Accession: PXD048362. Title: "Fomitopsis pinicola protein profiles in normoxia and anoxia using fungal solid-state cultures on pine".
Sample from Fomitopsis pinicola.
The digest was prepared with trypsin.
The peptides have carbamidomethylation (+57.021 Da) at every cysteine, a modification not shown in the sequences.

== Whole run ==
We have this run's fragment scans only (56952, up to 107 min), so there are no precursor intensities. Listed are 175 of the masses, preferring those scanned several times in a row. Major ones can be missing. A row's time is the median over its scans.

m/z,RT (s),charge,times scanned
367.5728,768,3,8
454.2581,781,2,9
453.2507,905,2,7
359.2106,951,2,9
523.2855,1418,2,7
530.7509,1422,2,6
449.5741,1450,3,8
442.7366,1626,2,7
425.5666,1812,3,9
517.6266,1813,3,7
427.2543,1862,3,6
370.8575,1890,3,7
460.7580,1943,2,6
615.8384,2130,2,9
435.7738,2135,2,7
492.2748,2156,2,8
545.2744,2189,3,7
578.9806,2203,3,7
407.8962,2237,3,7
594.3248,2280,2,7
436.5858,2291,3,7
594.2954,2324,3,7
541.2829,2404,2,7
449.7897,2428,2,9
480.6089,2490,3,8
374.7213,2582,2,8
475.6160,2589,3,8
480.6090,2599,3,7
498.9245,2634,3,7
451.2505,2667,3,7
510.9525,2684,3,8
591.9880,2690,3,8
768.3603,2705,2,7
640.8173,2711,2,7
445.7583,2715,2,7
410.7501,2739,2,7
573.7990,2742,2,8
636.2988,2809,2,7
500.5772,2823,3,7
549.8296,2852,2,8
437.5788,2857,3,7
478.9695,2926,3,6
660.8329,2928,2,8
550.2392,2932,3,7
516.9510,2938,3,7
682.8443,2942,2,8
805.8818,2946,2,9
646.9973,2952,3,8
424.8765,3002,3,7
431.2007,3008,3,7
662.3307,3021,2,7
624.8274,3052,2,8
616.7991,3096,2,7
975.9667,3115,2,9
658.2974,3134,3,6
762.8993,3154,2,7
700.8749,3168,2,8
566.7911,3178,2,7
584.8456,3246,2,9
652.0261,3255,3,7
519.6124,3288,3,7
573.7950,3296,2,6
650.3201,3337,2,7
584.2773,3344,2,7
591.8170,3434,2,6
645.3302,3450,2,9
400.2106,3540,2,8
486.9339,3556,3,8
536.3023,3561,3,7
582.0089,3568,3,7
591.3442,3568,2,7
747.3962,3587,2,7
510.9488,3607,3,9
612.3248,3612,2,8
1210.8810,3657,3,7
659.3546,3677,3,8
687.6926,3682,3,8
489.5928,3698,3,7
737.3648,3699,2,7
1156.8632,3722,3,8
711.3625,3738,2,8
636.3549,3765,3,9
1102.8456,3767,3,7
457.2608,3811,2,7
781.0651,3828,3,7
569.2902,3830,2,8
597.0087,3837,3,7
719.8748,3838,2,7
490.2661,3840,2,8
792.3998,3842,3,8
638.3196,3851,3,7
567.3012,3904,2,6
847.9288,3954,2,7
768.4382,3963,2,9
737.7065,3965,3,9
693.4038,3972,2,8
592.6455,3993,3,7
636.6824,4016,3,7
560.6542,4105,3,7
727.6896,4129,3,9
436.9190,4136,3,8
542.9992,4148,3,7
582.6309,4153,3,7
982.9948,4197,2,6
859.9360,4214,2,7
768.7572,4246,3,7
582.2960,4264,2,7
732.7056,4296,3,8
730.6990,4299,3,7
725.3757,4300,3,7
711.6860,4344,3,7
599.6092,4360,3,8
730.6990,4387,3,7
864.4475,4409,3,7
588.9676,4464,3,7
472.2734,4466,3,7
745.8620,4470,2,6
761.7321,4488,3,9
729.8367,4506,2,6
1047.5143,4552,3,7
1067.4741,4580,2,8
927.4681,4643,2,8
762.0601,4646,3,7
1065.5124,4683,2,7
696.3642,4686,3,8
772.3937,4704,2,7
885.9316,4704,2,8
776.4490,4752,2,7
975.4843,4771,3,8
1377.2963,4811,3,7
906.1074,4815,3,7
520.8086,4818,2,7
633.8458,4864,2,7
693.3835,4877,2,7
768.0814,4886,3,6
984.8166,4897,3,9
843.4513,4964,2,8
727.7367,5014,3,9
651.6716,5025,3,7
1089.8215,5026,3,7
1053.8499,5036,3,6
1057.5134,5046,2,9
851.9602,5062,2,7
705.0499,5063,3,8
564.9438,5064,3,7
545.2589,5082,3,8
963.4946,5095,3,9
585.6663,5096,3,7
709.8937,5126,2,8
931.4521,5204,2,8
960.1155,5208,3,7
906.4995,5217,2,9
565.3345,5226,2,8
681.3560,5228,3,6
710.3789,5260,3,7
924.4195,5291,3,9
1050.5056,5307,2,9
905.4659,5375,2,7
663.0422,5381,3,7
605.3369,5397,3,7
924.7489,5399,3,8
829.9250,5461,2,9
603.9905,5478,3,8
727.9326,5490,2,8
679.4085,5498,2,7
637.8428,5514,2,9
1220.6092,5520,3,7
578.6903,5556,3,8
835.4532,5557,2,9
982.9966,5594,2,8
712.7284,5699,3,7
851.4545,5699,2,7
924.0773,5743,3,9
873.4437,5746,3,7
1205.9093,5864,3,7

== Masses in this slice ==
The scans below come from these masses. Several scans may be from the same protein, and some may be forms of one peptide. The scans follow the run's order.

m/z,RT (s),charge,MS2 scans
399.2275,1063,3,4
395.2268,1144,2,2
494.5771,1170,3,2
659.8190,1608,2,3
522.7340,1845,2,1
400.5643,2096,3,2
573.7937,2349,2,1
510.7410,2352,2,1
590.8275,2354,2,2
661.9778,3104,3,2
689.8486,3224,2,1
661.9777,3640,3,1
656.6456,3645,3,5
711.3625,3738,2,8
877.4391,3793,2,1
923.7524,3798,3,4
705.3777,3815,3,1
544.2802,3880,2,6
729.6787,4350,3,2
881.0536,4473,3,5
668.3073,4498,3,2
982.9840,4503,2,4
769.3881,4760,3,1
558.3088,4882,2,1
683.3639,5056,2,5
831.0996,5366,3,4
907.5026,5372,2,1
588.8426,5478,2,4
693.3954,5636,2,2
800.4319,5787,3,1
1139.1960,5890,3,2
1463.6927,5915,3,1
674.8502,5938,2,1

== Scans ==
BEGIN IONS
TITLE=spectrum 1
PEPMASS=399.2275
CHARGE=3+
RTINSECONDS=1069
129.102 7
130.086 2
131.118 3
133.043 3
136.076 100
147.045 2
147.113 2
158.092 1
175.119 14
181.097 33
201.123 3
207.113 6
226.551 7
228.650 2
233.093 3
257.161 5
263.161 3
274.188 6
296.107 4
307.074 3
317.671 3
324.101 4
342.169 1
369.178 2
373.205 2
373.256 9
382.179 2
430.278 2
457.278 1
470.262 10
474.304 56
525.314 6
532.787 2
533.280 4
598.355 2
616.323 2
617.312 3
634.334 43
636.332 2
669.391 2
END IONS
Ion assignments: y1 +K 147.113, y3 +PE 373.205, y4 +P 470.262, y5 +K 598.355, y6 +A 669.391, y1-H2O 129.102, y1-NH3 130.086, y10-H2O 2+ 532.787, y10-NH3 2+ 533.280
Top candidate: LQGDLAKPPEK (fairly high, 90%)
Source protein: Mitochondrial carrier (FOMPIDRAFT_1133094, S8DV41, Fomitopsis schrenkii)

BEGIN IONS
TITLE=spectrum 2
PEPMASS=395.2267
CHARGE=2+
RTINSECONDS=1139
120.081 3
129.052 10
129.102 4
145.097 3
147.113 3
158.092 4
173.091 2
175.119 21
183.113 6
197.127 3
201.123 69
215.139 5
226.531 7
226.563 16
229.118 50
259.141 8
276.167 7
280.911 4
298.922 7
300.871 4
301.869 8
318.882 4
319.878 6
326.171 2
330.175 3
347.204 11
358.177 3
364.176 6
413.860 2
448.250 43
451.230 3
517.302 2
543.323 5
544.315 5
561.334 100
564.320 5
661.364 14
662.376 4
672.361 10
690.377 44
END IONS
Ion assignments: y1 +R 175.119, y2 +T 276.167, y3 +A 347.204, y4 +T 448.250, y5 +L 561.334, y6 +E 690.377, b2 +VE 229.118, y1-NH3 158.092, y2-NH3 259.141, y3-NH3 330.175, y5-H2O 543.323, y6-H2O 672.361, a2 201.123, internal-TA-CO 145.097, internal-TA 173.091, internal-LT-H2O 197.127, internal-LT 215.139
Top candidate: VELTATR (high, 98%)
Source protein: Glycoside hydrolase family 92 protein (FOMPIDRAFT_62080, S8F5G2, Fomitopsis schrenkii)

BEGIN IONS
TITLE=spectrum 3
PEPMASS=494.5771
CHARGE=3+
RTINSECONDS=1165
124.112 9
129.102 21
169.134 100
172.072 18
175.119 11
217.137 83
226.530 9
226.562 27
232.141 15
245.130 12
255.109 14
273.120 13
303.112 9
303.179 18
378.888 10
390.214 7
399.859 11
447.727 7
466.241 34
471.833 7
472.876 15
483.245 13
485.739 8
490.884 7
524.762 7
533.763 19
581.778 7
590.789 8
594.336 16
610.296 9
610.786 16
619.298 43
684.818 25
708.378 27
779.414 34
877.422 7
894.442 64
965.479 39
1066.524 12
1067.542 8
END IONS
Ion assignments: y1 +R 175.119, y2 +G 232.141, y3 +A 303.179, y4 +Y 466.241, y5 +K 594.336, y6 +N 708.378, y7 +A 779.414, y7 2+ 390.214, y8 +D 894.442, y8 2+ 447.727, y9 +A 965.479, y9 2+ 483.245, y10 +T 1066.524, y10 2+ 533.763, y11 2+ +N 590.789, y12 2+ +G 619.298, y13 2+ +M 684.818, b2 +IM 245.130, y8-NH3 877.422, y10-H2O 2+ 524.762, y11-H2O 2+ 581.778, y12-H2O 2+ 610.296, y12-NH3 2+ 610.786, a2 217.137, internal-GN 172.072, internal-GNT-H2O 255.109, internal-GNT 273.120, internal-MGN 303.112
Top candidate: IMGNTADANKYAGR (high, 99%)
Source protein: Glycoside hydrolase family 92 protein (FOMPIDRAFT_62080, S8F5G2, Fomitopsis schrenkii)

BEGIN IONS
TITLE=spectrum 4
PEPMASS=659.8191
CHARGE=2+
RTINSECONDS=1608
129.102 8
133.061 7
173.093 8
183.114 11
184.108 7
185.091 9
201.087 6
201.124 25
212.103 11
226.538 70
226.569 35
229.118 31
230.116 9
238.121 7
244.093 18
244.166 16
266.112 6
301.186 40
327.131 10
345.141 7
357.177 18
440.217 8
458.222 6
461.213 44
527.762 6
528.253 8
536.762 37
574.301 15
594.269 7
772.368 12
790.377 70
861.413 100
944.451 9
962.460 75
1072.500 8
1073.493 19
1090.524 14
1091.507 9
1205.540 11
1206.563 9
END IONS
Ion assignments: y2 +PK 244.166, y3 +G 301.186, y4 +C 461.213, y5 +I 574.301, y7 +ES 790.377, y8 +A 861.413, y9 +T 962.460, y10 +Q 1090.524, y11 +D 1205.540, b2 +LD 229.118, b3 +Q 357.177, b4 +T 458.222, y1-H2O 129.102, y7-H2O 772.368, y9-H2O 944.451, y10-H2O 1072.500, y10-NH3 1073.493, y10-H2O 2+ 536.762, y11-H2O 2+ 594.269, b4-H2O 440.217, a2 201.124, internal-TA 173.093, internal-AE 201.087, internal-DQ 244.093, internal-DQT-H2O 327.131, internal-DQT 345.141
Top candidate: LDQTAESICGPK (high, 99%)
Source protein: ATP-citrate synthase (DAEQUDRAFT_811794, A0A165Q2G3, Daedalea quercina)

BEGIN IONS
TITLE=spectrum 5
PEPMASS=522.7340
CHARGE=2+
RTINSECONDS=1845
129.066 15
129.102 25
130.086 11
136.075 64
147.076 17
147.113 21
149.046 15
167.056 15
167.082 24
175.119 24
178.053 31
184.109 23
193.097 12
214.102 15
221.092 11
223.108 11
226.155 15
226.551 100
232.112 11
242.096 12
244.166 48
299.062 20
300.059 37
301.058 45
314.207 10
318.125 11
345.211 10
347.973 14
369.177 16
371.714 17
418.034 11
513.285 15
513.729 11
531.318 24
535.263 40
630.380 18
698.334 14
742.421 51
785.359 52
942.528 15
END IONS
Ion assignments: y1 +R 175.119, y4 +SLC 535.263, y5 +Y 698.334, y6 +S 785.359, y2-NH3 318.125, b2-H2O 242.096, a2 232.112, parent-H2O 2+ 513.729, imm(Y) 136.075
Top candidate: QMSYSLCR (high, 99%)
Source protein: Mitochondrial carrier (FOMPIDRAFT_1133094, S8DV41, Fomitopsis schrenkii)

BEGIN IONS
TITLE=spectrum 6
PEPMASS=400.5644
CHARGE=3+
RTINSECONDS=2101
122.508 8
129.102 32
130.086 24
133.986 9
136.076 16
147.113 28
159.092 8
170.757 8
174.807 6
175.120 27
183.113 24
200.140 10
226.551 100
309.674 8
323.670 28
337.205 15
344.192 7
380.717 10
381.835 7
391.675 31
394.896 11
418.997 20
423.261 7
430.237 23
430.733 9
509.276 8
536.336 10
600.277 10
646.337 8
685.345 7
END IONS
Ion assignments: no assignments
Top candidate: no reliable match

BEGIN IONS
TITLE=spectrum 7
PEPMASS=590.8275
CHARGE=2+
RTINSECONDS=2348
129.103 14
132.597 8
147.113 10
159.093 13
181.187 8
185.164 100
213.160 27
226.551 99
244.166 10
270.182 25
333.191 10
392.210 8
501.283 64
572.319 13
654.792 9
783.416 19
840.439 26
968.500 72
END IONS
Ion assignments: y1 +K 147.113, y2 +W 333.191, y4 +PA 501.283, y5 +A 572.319, y7 +PN 783.416, y7 2+ 392.210, y8 +G 840.439, y10 +GA 968.500, b2 +IV 213.160, b3 +G 270.182, y1-H2O 129.103, a2 185.164, imm(W) 159.093
Top candidate: IVGAGPNAPAWK (high, 99%)
Source protein: Mitochondrial carrier (FOMPIDRAFT_1133094, S8DV41, Fomitopsis schrenkii)

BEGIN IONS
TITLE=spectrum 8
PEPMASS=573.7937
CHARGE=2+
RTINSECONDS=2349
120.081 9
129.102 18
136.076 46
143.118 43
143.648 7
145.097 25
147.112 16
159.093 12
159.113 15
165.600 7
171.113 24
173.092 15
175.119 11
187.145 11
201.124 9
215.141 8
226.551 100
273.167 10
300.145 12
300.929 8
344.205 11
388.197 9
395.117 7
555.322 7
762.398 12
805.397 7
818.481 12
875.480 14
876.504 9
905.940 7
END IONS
Ion assignments: no assignments
Top candidate: no reliable match

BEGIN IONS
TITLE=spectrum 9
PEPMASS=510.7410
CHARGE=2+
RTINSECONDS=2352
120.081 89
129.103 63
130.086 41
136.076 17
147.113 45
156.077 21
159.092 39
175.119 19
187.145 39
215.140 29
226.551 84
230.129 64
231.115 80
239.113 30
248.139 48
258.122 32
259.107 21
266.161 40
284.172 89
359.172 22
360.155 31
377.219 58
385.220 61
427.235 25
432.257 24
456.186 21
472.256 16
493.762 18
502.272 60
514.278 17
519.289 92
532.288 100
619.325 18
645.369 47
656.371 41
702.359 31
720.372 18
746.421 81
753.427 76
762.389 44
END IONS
Ion assignments: y1 +R 175.119, y4 +SLG 432.257, y5 +S 519.289, y7 +GW 762.389, y5-NH3 502.272, imm(W) 159.092
Top candidate: EEGWSSLGR (high, 99%)
Source protein: Mitochondrial carrier (FOMPIDRAFT_1133094, S8DV41, Fomitopsis schrenkii)
Looks chimeric with: QFTLFTHK, charge 2, m/z 511.28; its peaks: y1 147.113, y2 284.172, y3 385.220, y4 532.288, y5 645.369, y6 746.421

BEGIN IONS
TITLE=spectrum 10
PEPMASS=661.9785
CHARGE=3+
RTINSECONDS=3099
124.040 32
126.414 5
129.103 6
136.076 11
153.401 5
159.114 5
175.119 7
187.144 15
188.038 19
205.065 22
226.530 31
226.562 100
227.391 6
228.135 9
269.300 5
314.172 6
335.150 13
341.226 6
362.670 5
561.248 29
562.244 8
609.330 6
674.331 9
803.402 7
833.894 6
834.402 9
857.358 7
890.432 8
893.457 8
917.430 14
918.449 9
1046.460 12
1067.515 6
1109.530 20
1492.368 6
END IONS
Ion assignments: y1 +R 175.119, y2 +C 335.150, y4 +PE 561.248, y5 +L 674.331, y7 +GW 917.430, y8 +E 1046.460, y13 2+ 833.894, y14 2+ +I 890.432, b2 +GM(ox) 205.065, b9 1067.515, y13 2+ M+1 834.402
Top candidate: GM(ox)INIQQHEGWLPECR (high, 99%)
Source protein: Glycoside hydrolase family 92 protein (FOMPIDRAFT_62080, S8F5G2, Fomitopsis schrenkii)

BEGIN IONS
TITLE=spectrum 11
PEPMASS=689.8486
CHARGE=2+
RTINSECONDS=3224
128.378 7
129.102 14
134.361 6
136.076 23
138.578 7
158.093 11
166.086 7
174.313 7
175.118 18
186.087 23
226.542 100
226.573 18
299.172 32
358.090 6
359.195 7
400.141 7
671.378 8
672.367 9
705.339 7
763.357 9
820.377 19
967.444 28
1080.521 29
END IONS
Ion assignments: y1 +R 175.118, y7 763.357, y8 +G 820.377, y9 +F 967.444, y10 +I 1080.521, b2 +NA 186.087, b3 +I 299.172, a2 158.093
Top candidate: NAIIFGGVNTCGR (high, 99%)
Source protein: Uncharacterized protein (FOMPIDRAFT_1023941, S8FPI7, Fomitopsis schrenkii)

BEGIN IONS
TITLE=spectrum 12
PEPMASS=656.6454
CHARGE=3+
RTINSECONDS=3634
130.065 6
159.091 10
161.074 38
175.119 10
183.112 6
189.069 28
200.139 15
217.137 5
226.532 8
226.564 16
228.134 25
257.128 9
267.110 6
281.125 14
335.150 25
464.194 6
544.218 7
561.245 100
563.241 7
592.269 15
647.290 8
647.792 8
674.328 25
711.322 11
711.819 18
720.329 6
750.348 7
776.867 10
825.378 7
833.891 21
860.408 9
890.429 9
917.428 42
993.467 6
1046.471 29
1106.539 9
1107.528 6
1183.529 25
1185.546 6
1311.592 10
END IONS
Against scan 10, the neutral mass is about 16.00 Da lighter. The peaks in common include scan 10's y1, y2, y4, y5, y7, y8, y13 2+ and y14 2+. Shifted by that mass: that scan's b2 to 189.069.
Ion assignments: y1 +R 175.119, y2 +C 335.150, y3 +E 464.194, y4 +P 561.245, y4 2+ 281.125, y5 +L 674.328, y6 +W 860.408, y7 +G 917.428, y8 +E 1046.471, y9 +H 1183.529, y9 2+ 592.269, y10 +Q 1311.592, y11 2+ +Q 720.329, y12 2+ +I 776.867, y13 2+ +N 833.891, y14 2+ +I 890.429, b2 +GM 189.069, y4-NH3 544.218, y10-H2O 2+ 647.290, y11-H2O 2+ 711.322, y11-NH3 2+ 711.819, y13-NH3 2+ 825.378, a2 161.074, internal-IN-CO 200.139, internal-IN 228.134, internal-HE 267.110, imm(W) 159.091, y10-H2O 2+ M+1 647.792
Top candidate: GMINIQQHEGWLPECR (high, 99%)
Source protein: Glycoside hydrolase family 92 protein (FOMPIDRAFT_62080, S8F5G2, Fomitopsis schrenkii)

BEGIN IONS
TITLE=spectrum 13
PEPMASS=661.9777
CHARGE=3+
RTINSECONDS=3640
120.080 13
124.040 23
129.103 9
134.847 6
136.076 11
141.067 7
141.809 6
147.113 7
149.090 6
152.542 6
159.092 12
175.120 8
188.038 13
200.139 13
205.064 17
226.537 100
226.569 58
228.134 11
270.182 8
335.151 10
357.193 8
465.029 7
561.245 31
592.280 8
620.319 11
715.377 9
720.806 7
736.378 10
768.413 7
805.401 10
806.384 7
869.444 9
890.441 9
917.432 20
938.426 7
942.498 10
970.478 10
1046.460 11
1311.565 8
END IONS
Same precursor as scan 10, but 9 min later. Recurring here: that scan's b2, y1, y2, y4, y7, y8 and y14 2+.
Ion assignments: y1 +R 175.120, y2 +C 335.151, y4 +PE 561.245, y7 +GWL 917.432, y8 +E 1046.460, y9 2+ +H 592.280, y10 +Q 1311.565, y14 2+ 890.441, b2 +GM(ox) 205.064, b2-CH4SO 141.067, internal-GWL 357.193, imm(W) 159.092
Top candidate: GM(ox)INIQQHEGWLPECR (high, 99%)
Source protein: Glycoside hydrolase family 92 protein (FOMPIDRAFT_62080, S8F5G2, Fomitopsis schrenkii)

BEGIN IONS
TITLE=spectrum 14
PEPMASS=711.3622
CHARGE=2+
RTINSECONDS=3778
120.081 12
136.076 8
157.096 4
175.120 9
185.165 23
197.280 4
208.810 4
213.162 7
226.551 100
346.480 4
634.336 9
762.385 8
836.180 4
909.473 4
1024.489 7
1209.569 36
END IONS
Ion assignments: y1 +R 175.120, y6 634.336, y7 +Q 762.385, y8 +F 909.473, y9 +D 1024.489, y12 +GGA 1209.569, b2 +VI 213.162, a2 185.165, imm(F) 120.081
Top candidate: VIGGADFQASFGPR (fairly high, 90%)
Source protein: Glycoside hydrolase family 92 protein (FOMPIDRAFT_62080, S8F5G2, Fomitopsis schrenkii)

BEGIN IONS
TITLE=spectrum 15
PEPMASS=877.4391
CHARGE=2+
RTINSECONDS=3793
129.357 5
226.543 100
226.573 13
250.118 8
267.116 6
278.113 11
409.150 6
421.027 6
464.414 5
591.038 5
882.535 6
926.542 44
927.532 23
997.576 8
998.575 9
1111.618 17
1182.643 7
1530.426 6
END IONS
Ion assignments: y9 926.542, y10 +A 997.576, y11 +N 1111.618, y12 +A 1182.643, b3 +MYN 409.150, a2 267.116, y10 M+1 998.575
Top candidate: MYNYANAPGLTAIQAR (fairly high, 90%)
Source protein: Glycoside hydrolase family 92 protein (FOMPIDRAFT_62080, S8F5G2, Fomitopsis schrenkii)

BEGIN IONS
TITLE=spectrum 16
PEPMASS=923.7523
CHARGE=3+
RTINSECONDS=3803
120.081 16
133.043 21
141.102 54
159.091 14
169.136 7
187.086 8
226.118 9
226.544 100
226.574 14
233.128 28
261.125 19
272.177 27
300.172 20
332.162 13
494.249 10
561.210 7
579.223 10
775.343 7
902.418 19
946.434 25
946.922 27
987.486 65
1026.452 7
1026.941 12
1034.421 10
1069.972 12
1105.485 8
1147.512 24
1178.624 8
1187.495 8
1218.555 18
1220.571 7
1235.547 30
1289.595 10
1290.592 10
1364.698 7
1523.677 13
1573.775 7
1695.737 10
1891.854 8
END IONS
Ion assignments: y8 987.486, y8 2+ 494.249, y9 +C 1147.512, y10 +A 1218.555, y11 +A 1289.595, y13 +SF 1523.677, y15 +GD 1695.737, y17 +PV 1891.854, y17 2+ 946.434, y18 2+ +C 1026.452, y19 2+ +S 1069.972, y20 2+ +A 1105.485, y22 2+ +PY 1235.547, b2 +IW 300.172, a2 272.177, internal-PY-CO 233.128, internal-PY 261.125, internal-PYA 332.162, internal-PYASC 579.223, imm(F) 120.081, imm(C(cam)) 133.043, imm(W) 159.091, y11 M+1 1290.592
Top candidate: IWPYASCPVGDSFAACPTNENERK (fairly high, 90%)
Source protein: Glycoside hydrolase family 92 protein (FOMPIDRAFT_62080, S8F5G2, Fomitopsis schrenkii)

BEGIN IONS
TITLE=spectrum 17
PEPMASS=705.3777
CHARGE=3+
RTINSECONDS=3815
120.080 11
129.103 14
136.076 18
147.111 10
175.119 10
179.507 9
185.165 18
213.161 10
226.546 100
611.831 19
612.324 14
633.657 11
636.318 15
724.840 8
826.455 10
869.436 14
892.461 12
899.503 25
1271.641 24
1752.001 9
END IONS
Ion assignments: y1 +K 147.111, y7 826.455, y11 2+ 611.831, b2 +IV 213.161, b8 892.461, y1-H2O 129.103, b12-NH3 1271.641, b12-NH3 2+ 636.318, a2 185.165, imm(F) 120.080, imm(Y) 136.076
Top candidate: IVDKYSVSPPTTYLGAQFK (low, 60%)
Source protein: Uncharacterized protein (FOMPIDRAFT_1023941, S8FPI7, Fomitopsis schrenkii), if the peptide is right

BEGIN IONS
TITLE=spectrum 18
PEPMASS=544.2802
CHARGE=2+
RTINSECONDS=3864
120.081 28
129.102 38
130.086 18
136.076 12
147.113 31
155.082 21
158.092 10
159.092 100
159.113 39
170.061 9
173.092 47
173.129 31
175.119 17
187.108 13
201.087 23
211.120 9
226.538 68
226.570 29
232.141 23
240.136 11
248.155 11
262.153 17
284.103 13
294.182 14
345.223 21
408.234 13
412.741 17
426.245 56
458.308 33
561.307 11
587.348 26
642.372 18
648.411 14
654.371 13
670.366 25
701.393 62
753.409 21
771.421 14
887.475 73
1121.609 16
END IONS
Ion assignments: y1 +R 175.119, y2 +G 232.141, y3 +L 345.223, y4 +L 458.308, y5 +E 587.348, y5 2+ 294.182, y6 +N 701.393, y7 +W 887.475, b2 +AE 201.087, y1-NH3 158.092, a2 173.092, imm(W) 159.092
Top candidate: AEWNELLGR (high, 99%)
Source protein: Glycoside hydrolase family 92 protein (FOMPIDRAFT_62080, S8F5G2, Fomitopsis schrenkii)

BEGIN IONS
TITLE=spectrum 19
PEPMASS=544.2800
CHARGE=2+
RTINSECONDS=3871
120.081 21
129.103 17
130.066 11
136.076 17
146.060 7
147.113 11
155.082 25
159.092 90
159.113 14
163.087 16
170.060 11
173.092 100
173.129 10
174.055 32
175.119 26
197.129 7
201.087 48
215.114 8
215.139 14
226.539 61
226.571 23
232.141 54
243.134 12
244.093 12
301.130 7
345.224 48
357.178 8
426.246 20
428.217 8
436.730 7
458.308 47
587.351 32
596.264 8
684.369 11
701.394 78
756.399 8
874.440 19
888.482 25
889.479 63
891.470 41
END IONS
Same precursor as scan 18 and at about the same time. The peaks in common include that scan's b2, y1, y2, y3, y4, y5 and y6.
Ion assignments: y1 +R 175.119, y2 +G 232.141, y3 +L 345.224, y4 +L 458.308, y5 +E 587.351, y6 +N 701.394, b2 +AE 201.087, y2-NH3 215.114, y6-NH3 684.369, a2 173.092, internal-EL-CO 215.139, internal-EL 243.134, internal-NE 244.093, internal-WN 301.130, internal-NEL 357.178, imm(W) 159.092
Top candidate: AEWNELLGR (high, 99%)
Source protein: Glycoside hydrolase family 92 protein (FOMPIDRAFT_62080, S8F5G2, Fomitopsis schrenkii)

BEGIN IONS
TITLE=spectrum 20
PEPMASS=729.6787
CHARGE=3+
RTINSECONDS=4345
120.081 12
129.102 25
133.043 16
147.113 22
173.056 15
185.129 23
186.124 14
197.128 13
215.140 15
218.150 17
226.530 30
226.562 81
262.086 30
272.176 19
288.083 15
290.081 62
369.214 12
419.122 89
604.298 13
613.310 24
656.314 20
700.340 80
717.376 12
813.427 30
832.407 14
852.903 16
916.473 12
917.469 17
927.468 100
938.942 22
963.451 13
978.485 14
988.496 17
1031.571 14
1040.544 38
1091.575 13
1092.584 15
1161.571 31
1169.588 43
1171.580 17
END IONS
Ion assignments: y1 +K 147.113, y2 +A 218.150, y6 604.298, y7 +I 717.376, y8 +D 832.407, y10 +GV 988.496, y13 2+ +HEG 656.314, b2 +DG 173.056, b3 +D 288.083, y1-H2O 129.102, imm(F) 120.081
Top candidate: DGDNILFTHEGGVDIGDVDAK (fairly high, 90%)
Source protein: ATP-citrate synthase (DAEQUDRAFT_811794, A0A165Q2G3, Daedalea quercina)
Looks chimeric with: CEEINISGSFFR, charge 2, m/z 729.84; its peaks: b2 290.081, b3 419.122, y5 613.310, y6 700.340, y7 813.427, y8 927.468

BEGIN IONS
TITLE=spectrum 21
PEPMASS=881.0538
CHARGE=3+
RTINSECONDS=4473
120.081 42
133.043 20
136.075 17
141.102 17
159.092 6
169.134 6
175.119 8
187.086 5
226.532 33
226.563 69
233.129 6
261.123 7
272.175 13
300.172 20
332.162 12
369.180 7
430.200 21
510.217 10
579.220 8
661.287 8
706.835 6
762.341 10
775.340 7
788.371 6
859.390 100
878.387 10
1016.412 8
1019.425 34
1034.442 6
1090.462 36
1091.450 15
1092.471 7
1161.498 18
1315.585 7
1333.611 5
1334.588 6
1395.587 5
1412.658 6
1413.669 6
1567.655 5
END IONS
Compared with scan 16, this peptide measures about 128.10 Da lighter. The peaks in common include that scan's b2. Moved by the same mass, divided by the ion's charge: scan 16's y8 to 859.390 (y7 here), y8 2+ to 430.200 (y7 2+ here), y9 to 1019.425 (y8 here), y10 to 1090.462 (y9 here), y11 to 1161.498 (y10 here).
Ion assignments: y1 +R 175.119, y5 661.287, y6 +T 762.341, y7 +P 859.390, y7 2+ 430.200, y8 +C 1019.425, y8 2+ 510.217, y9 +A 1090.462, y10 +A 1161.498, y12 +SF 1395.587, y14 +GD 1567.655, b2 +IW 300.172, b7 878.387, b12-H2O 1315.585, a2 272.175, internal-PY-CO 233.129, internal-PY 261.123, internal-PYA 332.162, internal-PVGD 369.180, imm(F) 120.081, imm(C(cam)) 133.043, imm(Y) 136.075, imm(W) 159.092
Top candidate: IWPYASCPVGDSFAACPTNENER (high, 99%)
Source protein: Glycoside hydrolase family 92 protein (FOMPIDRAFT_62080, S8F5G2, Fomitopsis schrenkii)

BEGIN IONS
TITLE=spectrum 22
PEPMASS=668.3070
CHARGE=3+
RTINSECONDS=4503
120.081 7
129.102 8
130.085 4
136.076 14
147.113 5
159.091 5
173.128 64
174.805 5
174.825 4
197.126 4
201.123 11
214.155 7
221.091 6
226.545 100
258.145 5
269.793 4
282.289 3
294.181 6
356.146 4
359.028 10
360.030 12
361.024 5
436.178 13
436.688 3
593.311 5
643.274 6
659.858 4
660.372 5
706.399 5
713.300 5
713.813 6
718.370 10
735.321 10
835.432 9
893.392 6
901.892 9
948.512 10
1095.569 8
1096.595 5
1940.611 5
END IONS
Ion assignments: y1 +K 147.113, y11 2+ 643.274, y13 2+ +PS 735.321, y16 2+ +GYI 901.892, b2 +SL 201.123, b3 +G 258.145, b7 718.370, y1-H2O 129.102, y1-NH3 130.085, y16-NH3 2+ 893.392, a2 173.128, imm(Y) 136.076, imm(W) 159.091
Top candidate: SLGYIPSDVWEPTGTNTK with a calcium ion in place of two protons (+37.947 Da); the site is not settled (low, 40%)
Source protein: Glycoside hydrolase family 92 protein (FOMPIDRAFT_62080, S8F5G2, Fomitopsis schrenkii), if the peptide is right

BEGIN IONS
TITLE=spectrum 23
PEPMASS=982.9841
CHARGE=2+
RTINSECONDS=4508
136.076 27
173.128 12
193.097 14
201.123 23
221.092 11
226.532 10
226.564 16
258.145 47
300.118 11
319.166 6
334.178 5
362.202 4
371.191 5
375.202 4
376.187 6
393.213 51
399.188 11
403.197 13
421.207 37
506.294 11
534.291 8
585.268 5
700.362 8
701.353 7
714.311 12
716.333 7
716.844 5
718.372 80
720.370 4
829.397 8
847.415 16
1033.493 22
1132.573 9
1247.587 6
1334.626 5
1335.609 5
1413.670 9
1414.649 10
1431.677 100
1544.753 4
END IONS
Ion assignments: y3 +NTK 362.202, y8 847.415, y9 +W 1033.493, y10 +V 1132.573, y12 +SD 1334.626, y13 +P 1431.677, y13 2+ 716.333, y14 +I 1544.753, b2 +SL 201.123, b3 +G 258.145, b4 +Y 421.207, b5 +I 534.291, b7 +PS 718.372, b11 1247.587, y7-NH3 701.353, y8-H2O 829.397, y13-H2O 1413.670, y13-NH3 1414.649, b4-H2O 403.197, b7-H2O 700.362, a2 173.128, a4 393.213, a5 506.294, internal-GY-CO 193.097, internal-GY 221.092, internal-PSD 300.118, internal-LGY 334.178, internal-PSDV 399.188, internal-PSDVW 585.268, internal-PSDVWE 714.311, imm(Y) 136.076
Top candidate: SLGYIPSDVWEPTGTNTK (high, 99%)
Source protein: Glycoside hydrolase family 92 protein (FOMPIDRAFT_62080, S8F5G2, Fomitopsis schrenkii)

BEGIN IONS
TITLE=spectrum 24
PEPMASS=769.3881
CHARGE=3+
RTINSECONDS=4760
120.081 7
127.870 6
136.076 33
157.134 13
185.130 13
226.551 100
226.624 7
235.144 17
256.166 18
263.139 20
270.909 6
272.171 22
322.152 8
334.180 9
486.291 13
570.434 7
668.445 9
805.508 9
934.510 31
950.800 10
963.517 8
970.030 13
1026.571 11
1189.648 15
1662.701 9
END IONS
Ion assignments: y6 668.445, y7 +H 805.508, b2 +VY 263.139, b3 +A 334.180, a2 235.144, imm(F) 120.081, imm(Y) 136.076
Top candidate: VYAAGSEDMDTLTFHAPVLLR (low, 60%)
Source protein: Flap endonuclease 1 (FOMPIDRAFT_1027354, S8ELW2, Fomitopsis schrenkii), if the peptide is right

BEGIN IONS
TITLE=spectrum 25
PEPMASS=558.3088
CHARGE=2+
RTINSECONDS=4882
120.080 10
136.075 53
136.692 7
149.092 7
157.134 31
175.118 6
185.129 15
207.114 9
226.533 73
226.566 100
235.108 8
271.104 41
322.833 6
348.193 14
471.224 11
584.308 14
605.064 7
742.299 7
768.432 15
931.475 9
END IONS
Ion assignments: y2 +HD 271.104, y4 +SL 471.224, y5 +L 584.308, y7 +AL 768.432, y8 +Y 931.475, b2 +AL 185.129, b3 +Y 348.193, a2 157.134, internal-YA-CO 207.114, internal-YA 235.108, imm(Y) 136.075
Top candidate: ALYALLSLHD (high, 99%)
Source protein: Glycoside hydrolase family 92 protein (FOMPIDRAFT_62080, S8F5G2, Fomitopsis schrenkii)

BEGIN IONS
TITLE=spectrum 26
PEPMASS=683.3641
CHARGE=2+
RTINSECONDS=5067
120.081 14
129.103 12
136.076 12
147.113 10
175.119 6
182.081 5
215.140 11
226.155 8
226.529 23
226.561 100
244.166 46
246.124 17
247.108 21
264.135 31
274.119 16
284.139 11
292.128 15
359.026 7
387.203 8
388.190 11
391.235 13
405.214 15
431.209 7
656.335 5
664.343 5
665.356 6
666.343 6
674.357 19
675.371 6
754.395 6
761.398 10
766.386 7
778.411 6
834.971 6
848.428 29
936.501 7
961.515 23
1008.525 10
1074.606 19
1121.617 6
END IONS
Ion assignments: y1 +K 147.113, y2 +P 244.166, y3 +F 391.235, y6 +SPW 761.398, y7 +S 848.428, y8 +L 961.515, y9 +L 1074.606, b2 +QY 292.128, b3 +L 405.214, y1-H2O 129.103, y2-H2O 226.155, b2-H2O 274.119, b3-H2O 387.203, b3-NH3 388.190, a2 264.135, internal-PW 284.139, internal-PWF 431.209, imm(F) 120.081, imm(Y) 136.076
Top candidate: QYLLSSPWFPK (high, 99%)
Source protein: Glycoside hydrolase family 92 protein (FOMPIDRAFT_62080, S8F5G2, Fomitopsis schrenkii)

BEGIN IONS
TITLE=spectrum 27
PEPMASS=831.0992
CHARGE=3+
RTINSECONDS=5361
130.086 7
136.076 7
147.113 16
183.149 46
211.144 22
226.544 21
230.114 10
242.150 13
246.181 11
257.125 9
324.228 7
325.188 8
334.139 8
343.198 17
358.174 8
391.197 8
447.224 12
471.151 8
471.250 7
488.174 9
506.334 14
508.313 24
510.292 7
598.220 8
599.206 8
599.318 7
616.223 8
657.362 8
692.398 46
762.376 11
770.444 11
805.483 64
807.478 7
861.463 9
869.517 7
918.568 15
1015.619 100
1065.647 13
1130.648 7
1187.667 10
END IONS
Ion assignments: y1 +K 147.113, y2 +V 246.181, y4 +FL 506.334, y6 +GE 692.398, y7 +L 805.483, y8 +I 918.568, y9 +P 1015.619, y9 2+ 508.313, y10 +D 1130.648, y11 +G 1187.667, b3 +GAL 242.150, b4 +T 343.198, b6 +QQ 599.318, b7 +Y 762.376, y1-NH3 130.086, b4-H2O 325.188, internal-PI-CO 183.149, internal-PI 211.144, internal-TQ 230.114, internal-QQ 257.125, internal-PIL 324.228, internal-GEF 334.139, internal-TQQ 358.174, internal-QYV 391.197, internal-LGEF 447.224, internal-PILGE 510.292, internal-PILGEF 657.362, imm(Y) 136.076
Top candidate: GALTQQYVQGGSNGDPILGEFLVK (high, 99%)
Source protein: Glycoside hydrolase family 92 protein (FOMPIDRAFT_62080, S8F5G2, Fomitopsis schrenkii)

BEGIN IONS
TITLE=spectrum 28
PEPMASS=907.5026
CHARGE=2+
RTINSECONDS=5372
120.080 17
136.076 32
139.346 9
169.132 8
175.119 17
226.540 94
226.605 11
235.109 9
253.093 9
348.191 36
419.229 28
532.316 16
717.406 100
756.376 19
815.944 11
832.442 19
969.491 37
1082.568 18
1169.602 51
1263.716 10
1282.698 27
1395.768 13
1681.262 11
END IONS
Relative to scan 25, the neutral mass is about 698.39 Da heavier. Shared peaks include scan 25's b3. Shifted by that mass: that scan's y2 to 969.491 (y8 here), y4 to 1169.602 (y10 here), y5 to 1282.698 (y11 here).
Ion assignments: y1 +R 175.119, y6 717.406, y7 +D 832.442, y8 +H 969.491, y9 +L 1082.568, y10 +S 1169.602, y11 +L 1282.698, y12 +L 1395.768, b3 +ALY 348.191, b4 +A 419.229, b5 +L 532.316, internal-YA 235.109, internal-HD 253.093, imm(F) 120.080, imm(Y) 136.076
Top candidate: ALYALLSLHDPLNFAR (high, 99%)
Source protein: Glycoside hydrolase family 92 protein (FOMPIDRAFT_62080, S8F5G2, Fomitopsis schrenkii)

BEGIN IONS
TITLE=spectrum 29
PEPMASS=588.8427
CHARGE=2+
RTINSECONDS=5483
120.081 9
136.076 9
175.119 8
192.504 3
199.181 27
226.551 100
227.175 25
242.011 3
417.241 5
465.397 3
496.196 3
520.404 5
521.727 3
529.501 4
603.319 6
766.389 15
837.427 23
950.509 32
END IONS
Ion assignments: y1 +R 175.119, y3 +LE 417.241, y4 +W 603.319, y5 +Y 766.389, y6 +A 837.427, y7 +L 950.509, b2 +LL 227.175, a2 199.181, imm(Y) 136.076
Top candidate: LLLAYWLER (high, 99%)
Source protein: ATP-citrate synthase (DAEQUDRAFT_811794, A0A165Q2G3, Daedalea quercina)

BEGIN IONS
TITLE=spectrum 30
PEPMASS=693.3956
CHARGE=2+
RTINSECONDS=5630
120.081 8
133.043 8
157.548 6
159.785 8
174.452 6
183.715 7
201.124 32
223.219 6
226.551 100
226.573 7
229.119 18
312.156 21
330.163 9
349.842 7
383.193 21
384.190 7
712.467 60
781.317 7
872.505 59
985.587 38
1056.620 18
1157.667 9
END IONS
Ion assignments: y6 712.467, y7 +C 872.505, y8 +L 985.587, y9 +A 1056.620, y10 +T 1157.667, b2 +DL 229.119, b3 +T 330.163, b3-H2O 312.156, b4-H2O 383.193, a2 201.124, imm(C(cam)) 133.043
Top candidate: DLTALCPITILR (fairly high, 90%)
Source protein: Arrestin C-terminal-like domain-containing protein (FOMPIDRAFT_1021831, S8G2X7, Fomitopsis schrenkii)

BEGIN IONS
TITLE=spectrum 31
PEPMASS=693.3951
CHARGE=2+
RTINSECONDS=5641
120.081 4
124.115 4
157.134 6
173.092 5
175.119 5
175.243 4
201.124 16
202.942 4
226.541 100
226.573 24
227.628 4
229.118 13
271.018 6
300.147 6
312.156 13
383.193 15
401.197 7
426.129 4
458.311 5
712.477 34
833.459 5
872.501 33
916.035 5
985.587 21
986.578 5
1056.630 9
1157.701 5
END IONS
The same precursor as scan 30 and at about the same time. Recurring here: scan 30's b2, y6, y7, y8 and y9.
Ion assignments: y1 +R 175.119, y6 712.477, y7 +C 872.501, y8 +L 985.587, y9 +A 1056.630, b2 +DL 229.118, b4 +TA 401.197, b3-H2O 312.156, b4-H2O 383.193, a2 201.124, internal-TA 173.092
Top candidate: DLTALCPITILR (high, 99%)
Source protein: Arrestin C-terminal-like domain-containing protein (FOMPIDRAFT_1021831, S8G2X7, Fomitopsis schrenkii)

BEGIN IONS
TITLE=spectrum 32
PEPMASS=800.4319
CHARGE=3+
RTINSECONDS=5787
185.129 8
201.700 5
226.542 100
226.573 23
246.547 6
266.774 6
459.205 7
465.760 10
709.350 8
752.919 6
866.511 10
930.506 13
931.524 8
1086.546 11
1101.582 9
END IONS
Ion assignments: y8 930.506, y8 2+ 465.760, y10 +GN 1101.582, b2 +LA 185.129, b13 1086.546, y8-CH4SO 866.511
Top candidate: LALAGSM(ox)AGGIAGLVGNPGEILM(ox)VR (low, 60%)
Source protein: Mitochondrial carrier (FOMPIDRAFT_1133094, S8DV41, Fomitopsis schrenkii), if the peptide is right

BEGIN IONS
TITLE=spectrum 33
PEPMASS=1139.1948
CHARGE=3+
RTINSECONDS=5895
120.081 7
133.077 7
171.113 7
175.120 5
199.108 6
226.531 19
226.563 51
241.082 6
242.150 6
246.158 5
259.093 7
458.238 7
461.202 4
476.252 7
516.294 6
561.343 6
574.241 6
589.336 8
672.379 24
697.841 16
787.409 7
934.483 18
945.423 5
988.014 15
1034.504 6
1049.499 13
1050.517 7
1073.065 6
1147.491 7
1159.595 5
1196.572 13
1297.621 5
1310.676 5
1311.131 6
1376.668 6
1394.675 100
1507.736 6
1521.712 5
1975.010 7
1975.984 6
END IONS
Ion assignments: y1 +R 175.120, y2 +A 246.158, y5 +QAA 516.294, y7 +GV 672.379, y8 +D 787.409, y9 +F 934.483, y10 +D 1049.499, y11 +F 1196.572, y12 +T 1297.621, y13 +P 1394.675, y13 2+ 697.841, y14 +I 1507.736, b3 +AGI 242.150, b5 +SF 476.252, b6 +I 589.336, b10 1034.504, b15 1521.712, y13-H2O 1376.668, y21-NH3 2+ 1147.491, b5-H2O 458.238, a6 561.343, internal-GI 171.113, internal-PT 199.108, internal-EE-H2O 241.082, internal-EE 259.093, internal-PTFD 461.202, imm(F) 120.081
Top candidate: AGISFISTEQACANAEEEIPTFDFDGVQAAAR (high, 99%)
Source protein: Glycoside hydrolase family 92 protein (FOMPIDRAFT_62080, S8F5G2, Fomitopsis schrenkii)

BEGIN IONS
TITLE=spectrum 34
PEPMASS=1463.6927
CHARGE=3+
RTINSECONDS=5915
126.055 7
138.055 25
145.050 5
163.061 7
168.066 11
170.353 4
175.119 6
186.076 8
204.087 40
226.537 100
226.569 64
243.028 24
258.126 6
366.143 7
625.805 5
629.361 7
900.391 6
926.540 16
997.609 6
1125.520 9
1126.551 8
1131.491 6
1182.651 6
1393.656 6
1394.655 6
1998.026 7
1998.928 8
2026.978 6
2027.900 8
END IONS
Ion assignments: y1 +R 175.119, y9 926.540, y12 +ANA 1182.651, y18 1998.026, b11 1393.656, y35-H2O 2+ 1998.928, b19-NH3 2+ 1131.491, b11 M+1 1394.655
Top candidate: LNFVIDEHYFDPTDEPSMQIPFMYNYANAPGLTAIQAR (low, 60%)
Source protein: Glycoside hydrolase family 92 protein (FOMPIDRAFT_62080, S8F5G2, Fomitopsis schrenkii), if the peptide is right

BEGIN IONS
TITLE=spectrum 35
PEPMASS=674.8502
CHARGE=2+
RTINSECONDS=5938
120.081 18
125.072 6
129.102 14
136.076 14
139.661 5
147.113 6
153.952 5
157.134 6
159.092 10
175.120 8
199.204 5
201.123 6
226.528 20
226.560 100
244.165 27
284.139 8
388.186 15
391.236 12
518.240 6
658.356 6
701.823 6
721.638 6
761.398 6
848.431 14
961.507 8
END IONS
Against scan 26, the neutral mass is about 17.03 Da lighter. Shared peaks include scan 26's y1, y2, y3, y6, y7 and y8. Moved by the same mass: scan 26's b3 to 388.186.
Ion assignments: y1 +K 147.113, y2 +P 244.165, y3 +F 391.236, y6 +SPW 761.398, y7 +S 848.431, y8 +L 961.507, b3 +(pyro)-QYL 388.186, y1-H2O 129.102, internal-SPWF 518.240, imm(F) 120.081, imm(Y) 136.076, imm(W) 159.092
Top candidate: (pyro)-QYLLSSPWFPK (high, 99%)
Source protein: Glycoside hydrolase family 92 protein (FOMPIDRAFT_62080, S8F5G2, Fomitopsis schrenkii)

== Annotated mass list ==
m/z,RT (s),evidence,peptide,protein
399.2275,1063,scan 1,LQGDLAKPPEK,Mitochondrial carrier (S8DV41)
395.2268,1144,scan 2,VELTATR,Glycoside hydrolase family 92 protein (S8F5G2)
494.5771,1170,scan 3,IMGNTADANKYAGR,Glycoside hydrolase family 92 protein (S8F5G2)
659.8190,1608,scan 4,LDQTAESICGPK,ATP-citrate synthase (A0A165Q2G3)
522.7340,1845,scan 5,QMSYSLCR,Mitochondrial carrier (S8DV41)
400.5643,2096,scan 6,unknown,-
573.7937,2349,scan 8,unknown,-
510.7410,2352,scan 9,EEGWSSLGR,Mitochondrial carrier (S8DV41)
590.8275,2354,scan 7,IVGAGPNAPAWK,Mitochondrial carrier (S8DV41)
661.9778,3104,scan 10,GM(ox)INIQQHEGWLPECR,Glycoside hydrolase family 92 protein (S8F5G2)
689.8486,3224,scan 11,NAIIFGGVNTCGR,Uncharacterized protein (S8FPI7)
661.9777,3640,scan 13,GM(ox)INIQQHEGWLPECR,Glycoside hydrolase family 92 protein (S8F5G2)
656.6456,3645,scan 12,GMINIQQHEGWLPECR,Glycoside hydrolase family 92 protein (S8F5G2)
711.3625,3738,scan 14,VIGGADFQASFGPR,Glycoside hydrolase family 92 protein (S8F5G2)
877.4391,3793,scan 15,MYNYANAPGLTAIQAR,Glycoside hydrolase family 92 protein (S8F5G2)
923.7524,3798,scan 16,IWPYASCPVGDSFAACPTNENERK,Glycoside hydrolase family 92 protein (S8F5G2)
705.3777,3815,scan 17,IVDKYSVSPPTTYLGAQFK (uncertain),"Uncharacterized protein (S8FPI7), if the peptide is right"
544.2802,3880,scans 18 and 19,AEWNELLGR,Glycoside hydrolase family 92 protein (S8F5G2)
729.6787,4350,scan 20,DGDNILFTHEGGVDIGDVDAK,ATP-citrate synthase (A0A165Q2G3)
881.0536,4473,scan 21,IWPYASCPVGDSFAACPTNENER,Glycoside hydrolase family 92 protein (S8F5G2)
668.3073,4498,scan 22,SLGYIPSDVWEPTGTNTK + a calcium ion in place of two protons (+37.947 Da) (site open) (only a guess),"Glycoside hydrolase family 92 protein (S8F5G2), if the peptide is right"
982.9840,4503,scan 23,SLGYIPSDVWEPTGTNTK,Glycoside hydrolase family 92 protein (S8F5G2)
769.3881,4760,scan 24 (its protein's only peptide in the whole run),VYAAGSEDMDTLTFHAPVLLR (uncertain),"Flap endonuclease 1 (S8ELW2), if the peptide is right (rests on one peptide)"
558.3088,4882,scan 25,ALYALLSLHD,Glycoside hydrolase family 92 protein (S8F5G2)
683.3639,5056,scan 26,QYLLSSPWFPK,Glycoside hydrolase family 92 protein (S8F5G2)
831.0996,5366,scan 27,GALTQQYVQGGSNGDPILGEFLVK,Glycoside hydrolase family 92 protein (S8F5G2)
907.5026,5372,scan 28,ALYALLSLHDPLNFAR,Glycoside hydrolase family 92 protein (S8F5G2)
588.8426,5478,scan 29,LLLAYWLER,ATP-citrate synthase (A0A165Q2G3)
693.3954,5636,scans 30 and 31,DLTALCPITILR,Arrestin C-terminal-like domain-containing protein (S8G2X7)
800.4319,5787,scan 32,LALAGSM(ox)AGGIAGLVGNPGEILM(ox)VR (uncertain),"Mitochondrial carrier (S8DV41), if the peptide is right"
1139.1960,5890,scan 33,AGISFISTEQACANAEEEIPTFDFDGVQAAAR,Glycoside hydrolase family 92 protein (S8F5G2)
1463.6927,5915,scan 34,LNFVIDEHYFDPTDEPSMQIPFMYNYANAPGLTAIQAR (uncertain),"Glycoside hydrolase family 92 protein (S8F5G2), if the peptide is right"
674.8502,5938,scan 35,(pyro)-QYLLSSPWFPK,Glycoside hydrolase family 92 protein (S8F5G2)

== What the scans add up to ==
- Scans 1, 5, 7 and 9: 4 peptides of Mitochondrial carrier (FOMPIDRAFT_1133094, S8DV41, Fomitopsis schrenkii). These scans cover residues 89-96, 106-117, 143-153 and 170-178 of its 308 residues. Scan 32 may belong here too.
- Scans 2, 3, 10, 12, 13, 14, 15, 16, 18, 19, 21, 23, 25, 26, 27, 28, 33 and 35: 14 peptides of Glycoside hydrolase family 92 protein (FOMPIDRAFT_62080, S8F5G2, Fomitopsis schrenkii). These scans cover residues 86-109, 139-145, 189-202, 273-313, 369-384, 388-427, 469-486, 507-520, 640-655 and 699-709 of its 797 residues. Scans 22 and 34 may belong here too.
- Scans 4, 20 and 29: 3 peptides of ATP-citrate synthase (DAEQUDRAFT_811794, A0A165Q2G3, Daedalea quercina). These scans cover residues 13-21, 142-162 and 242-253 of its 1153 residues.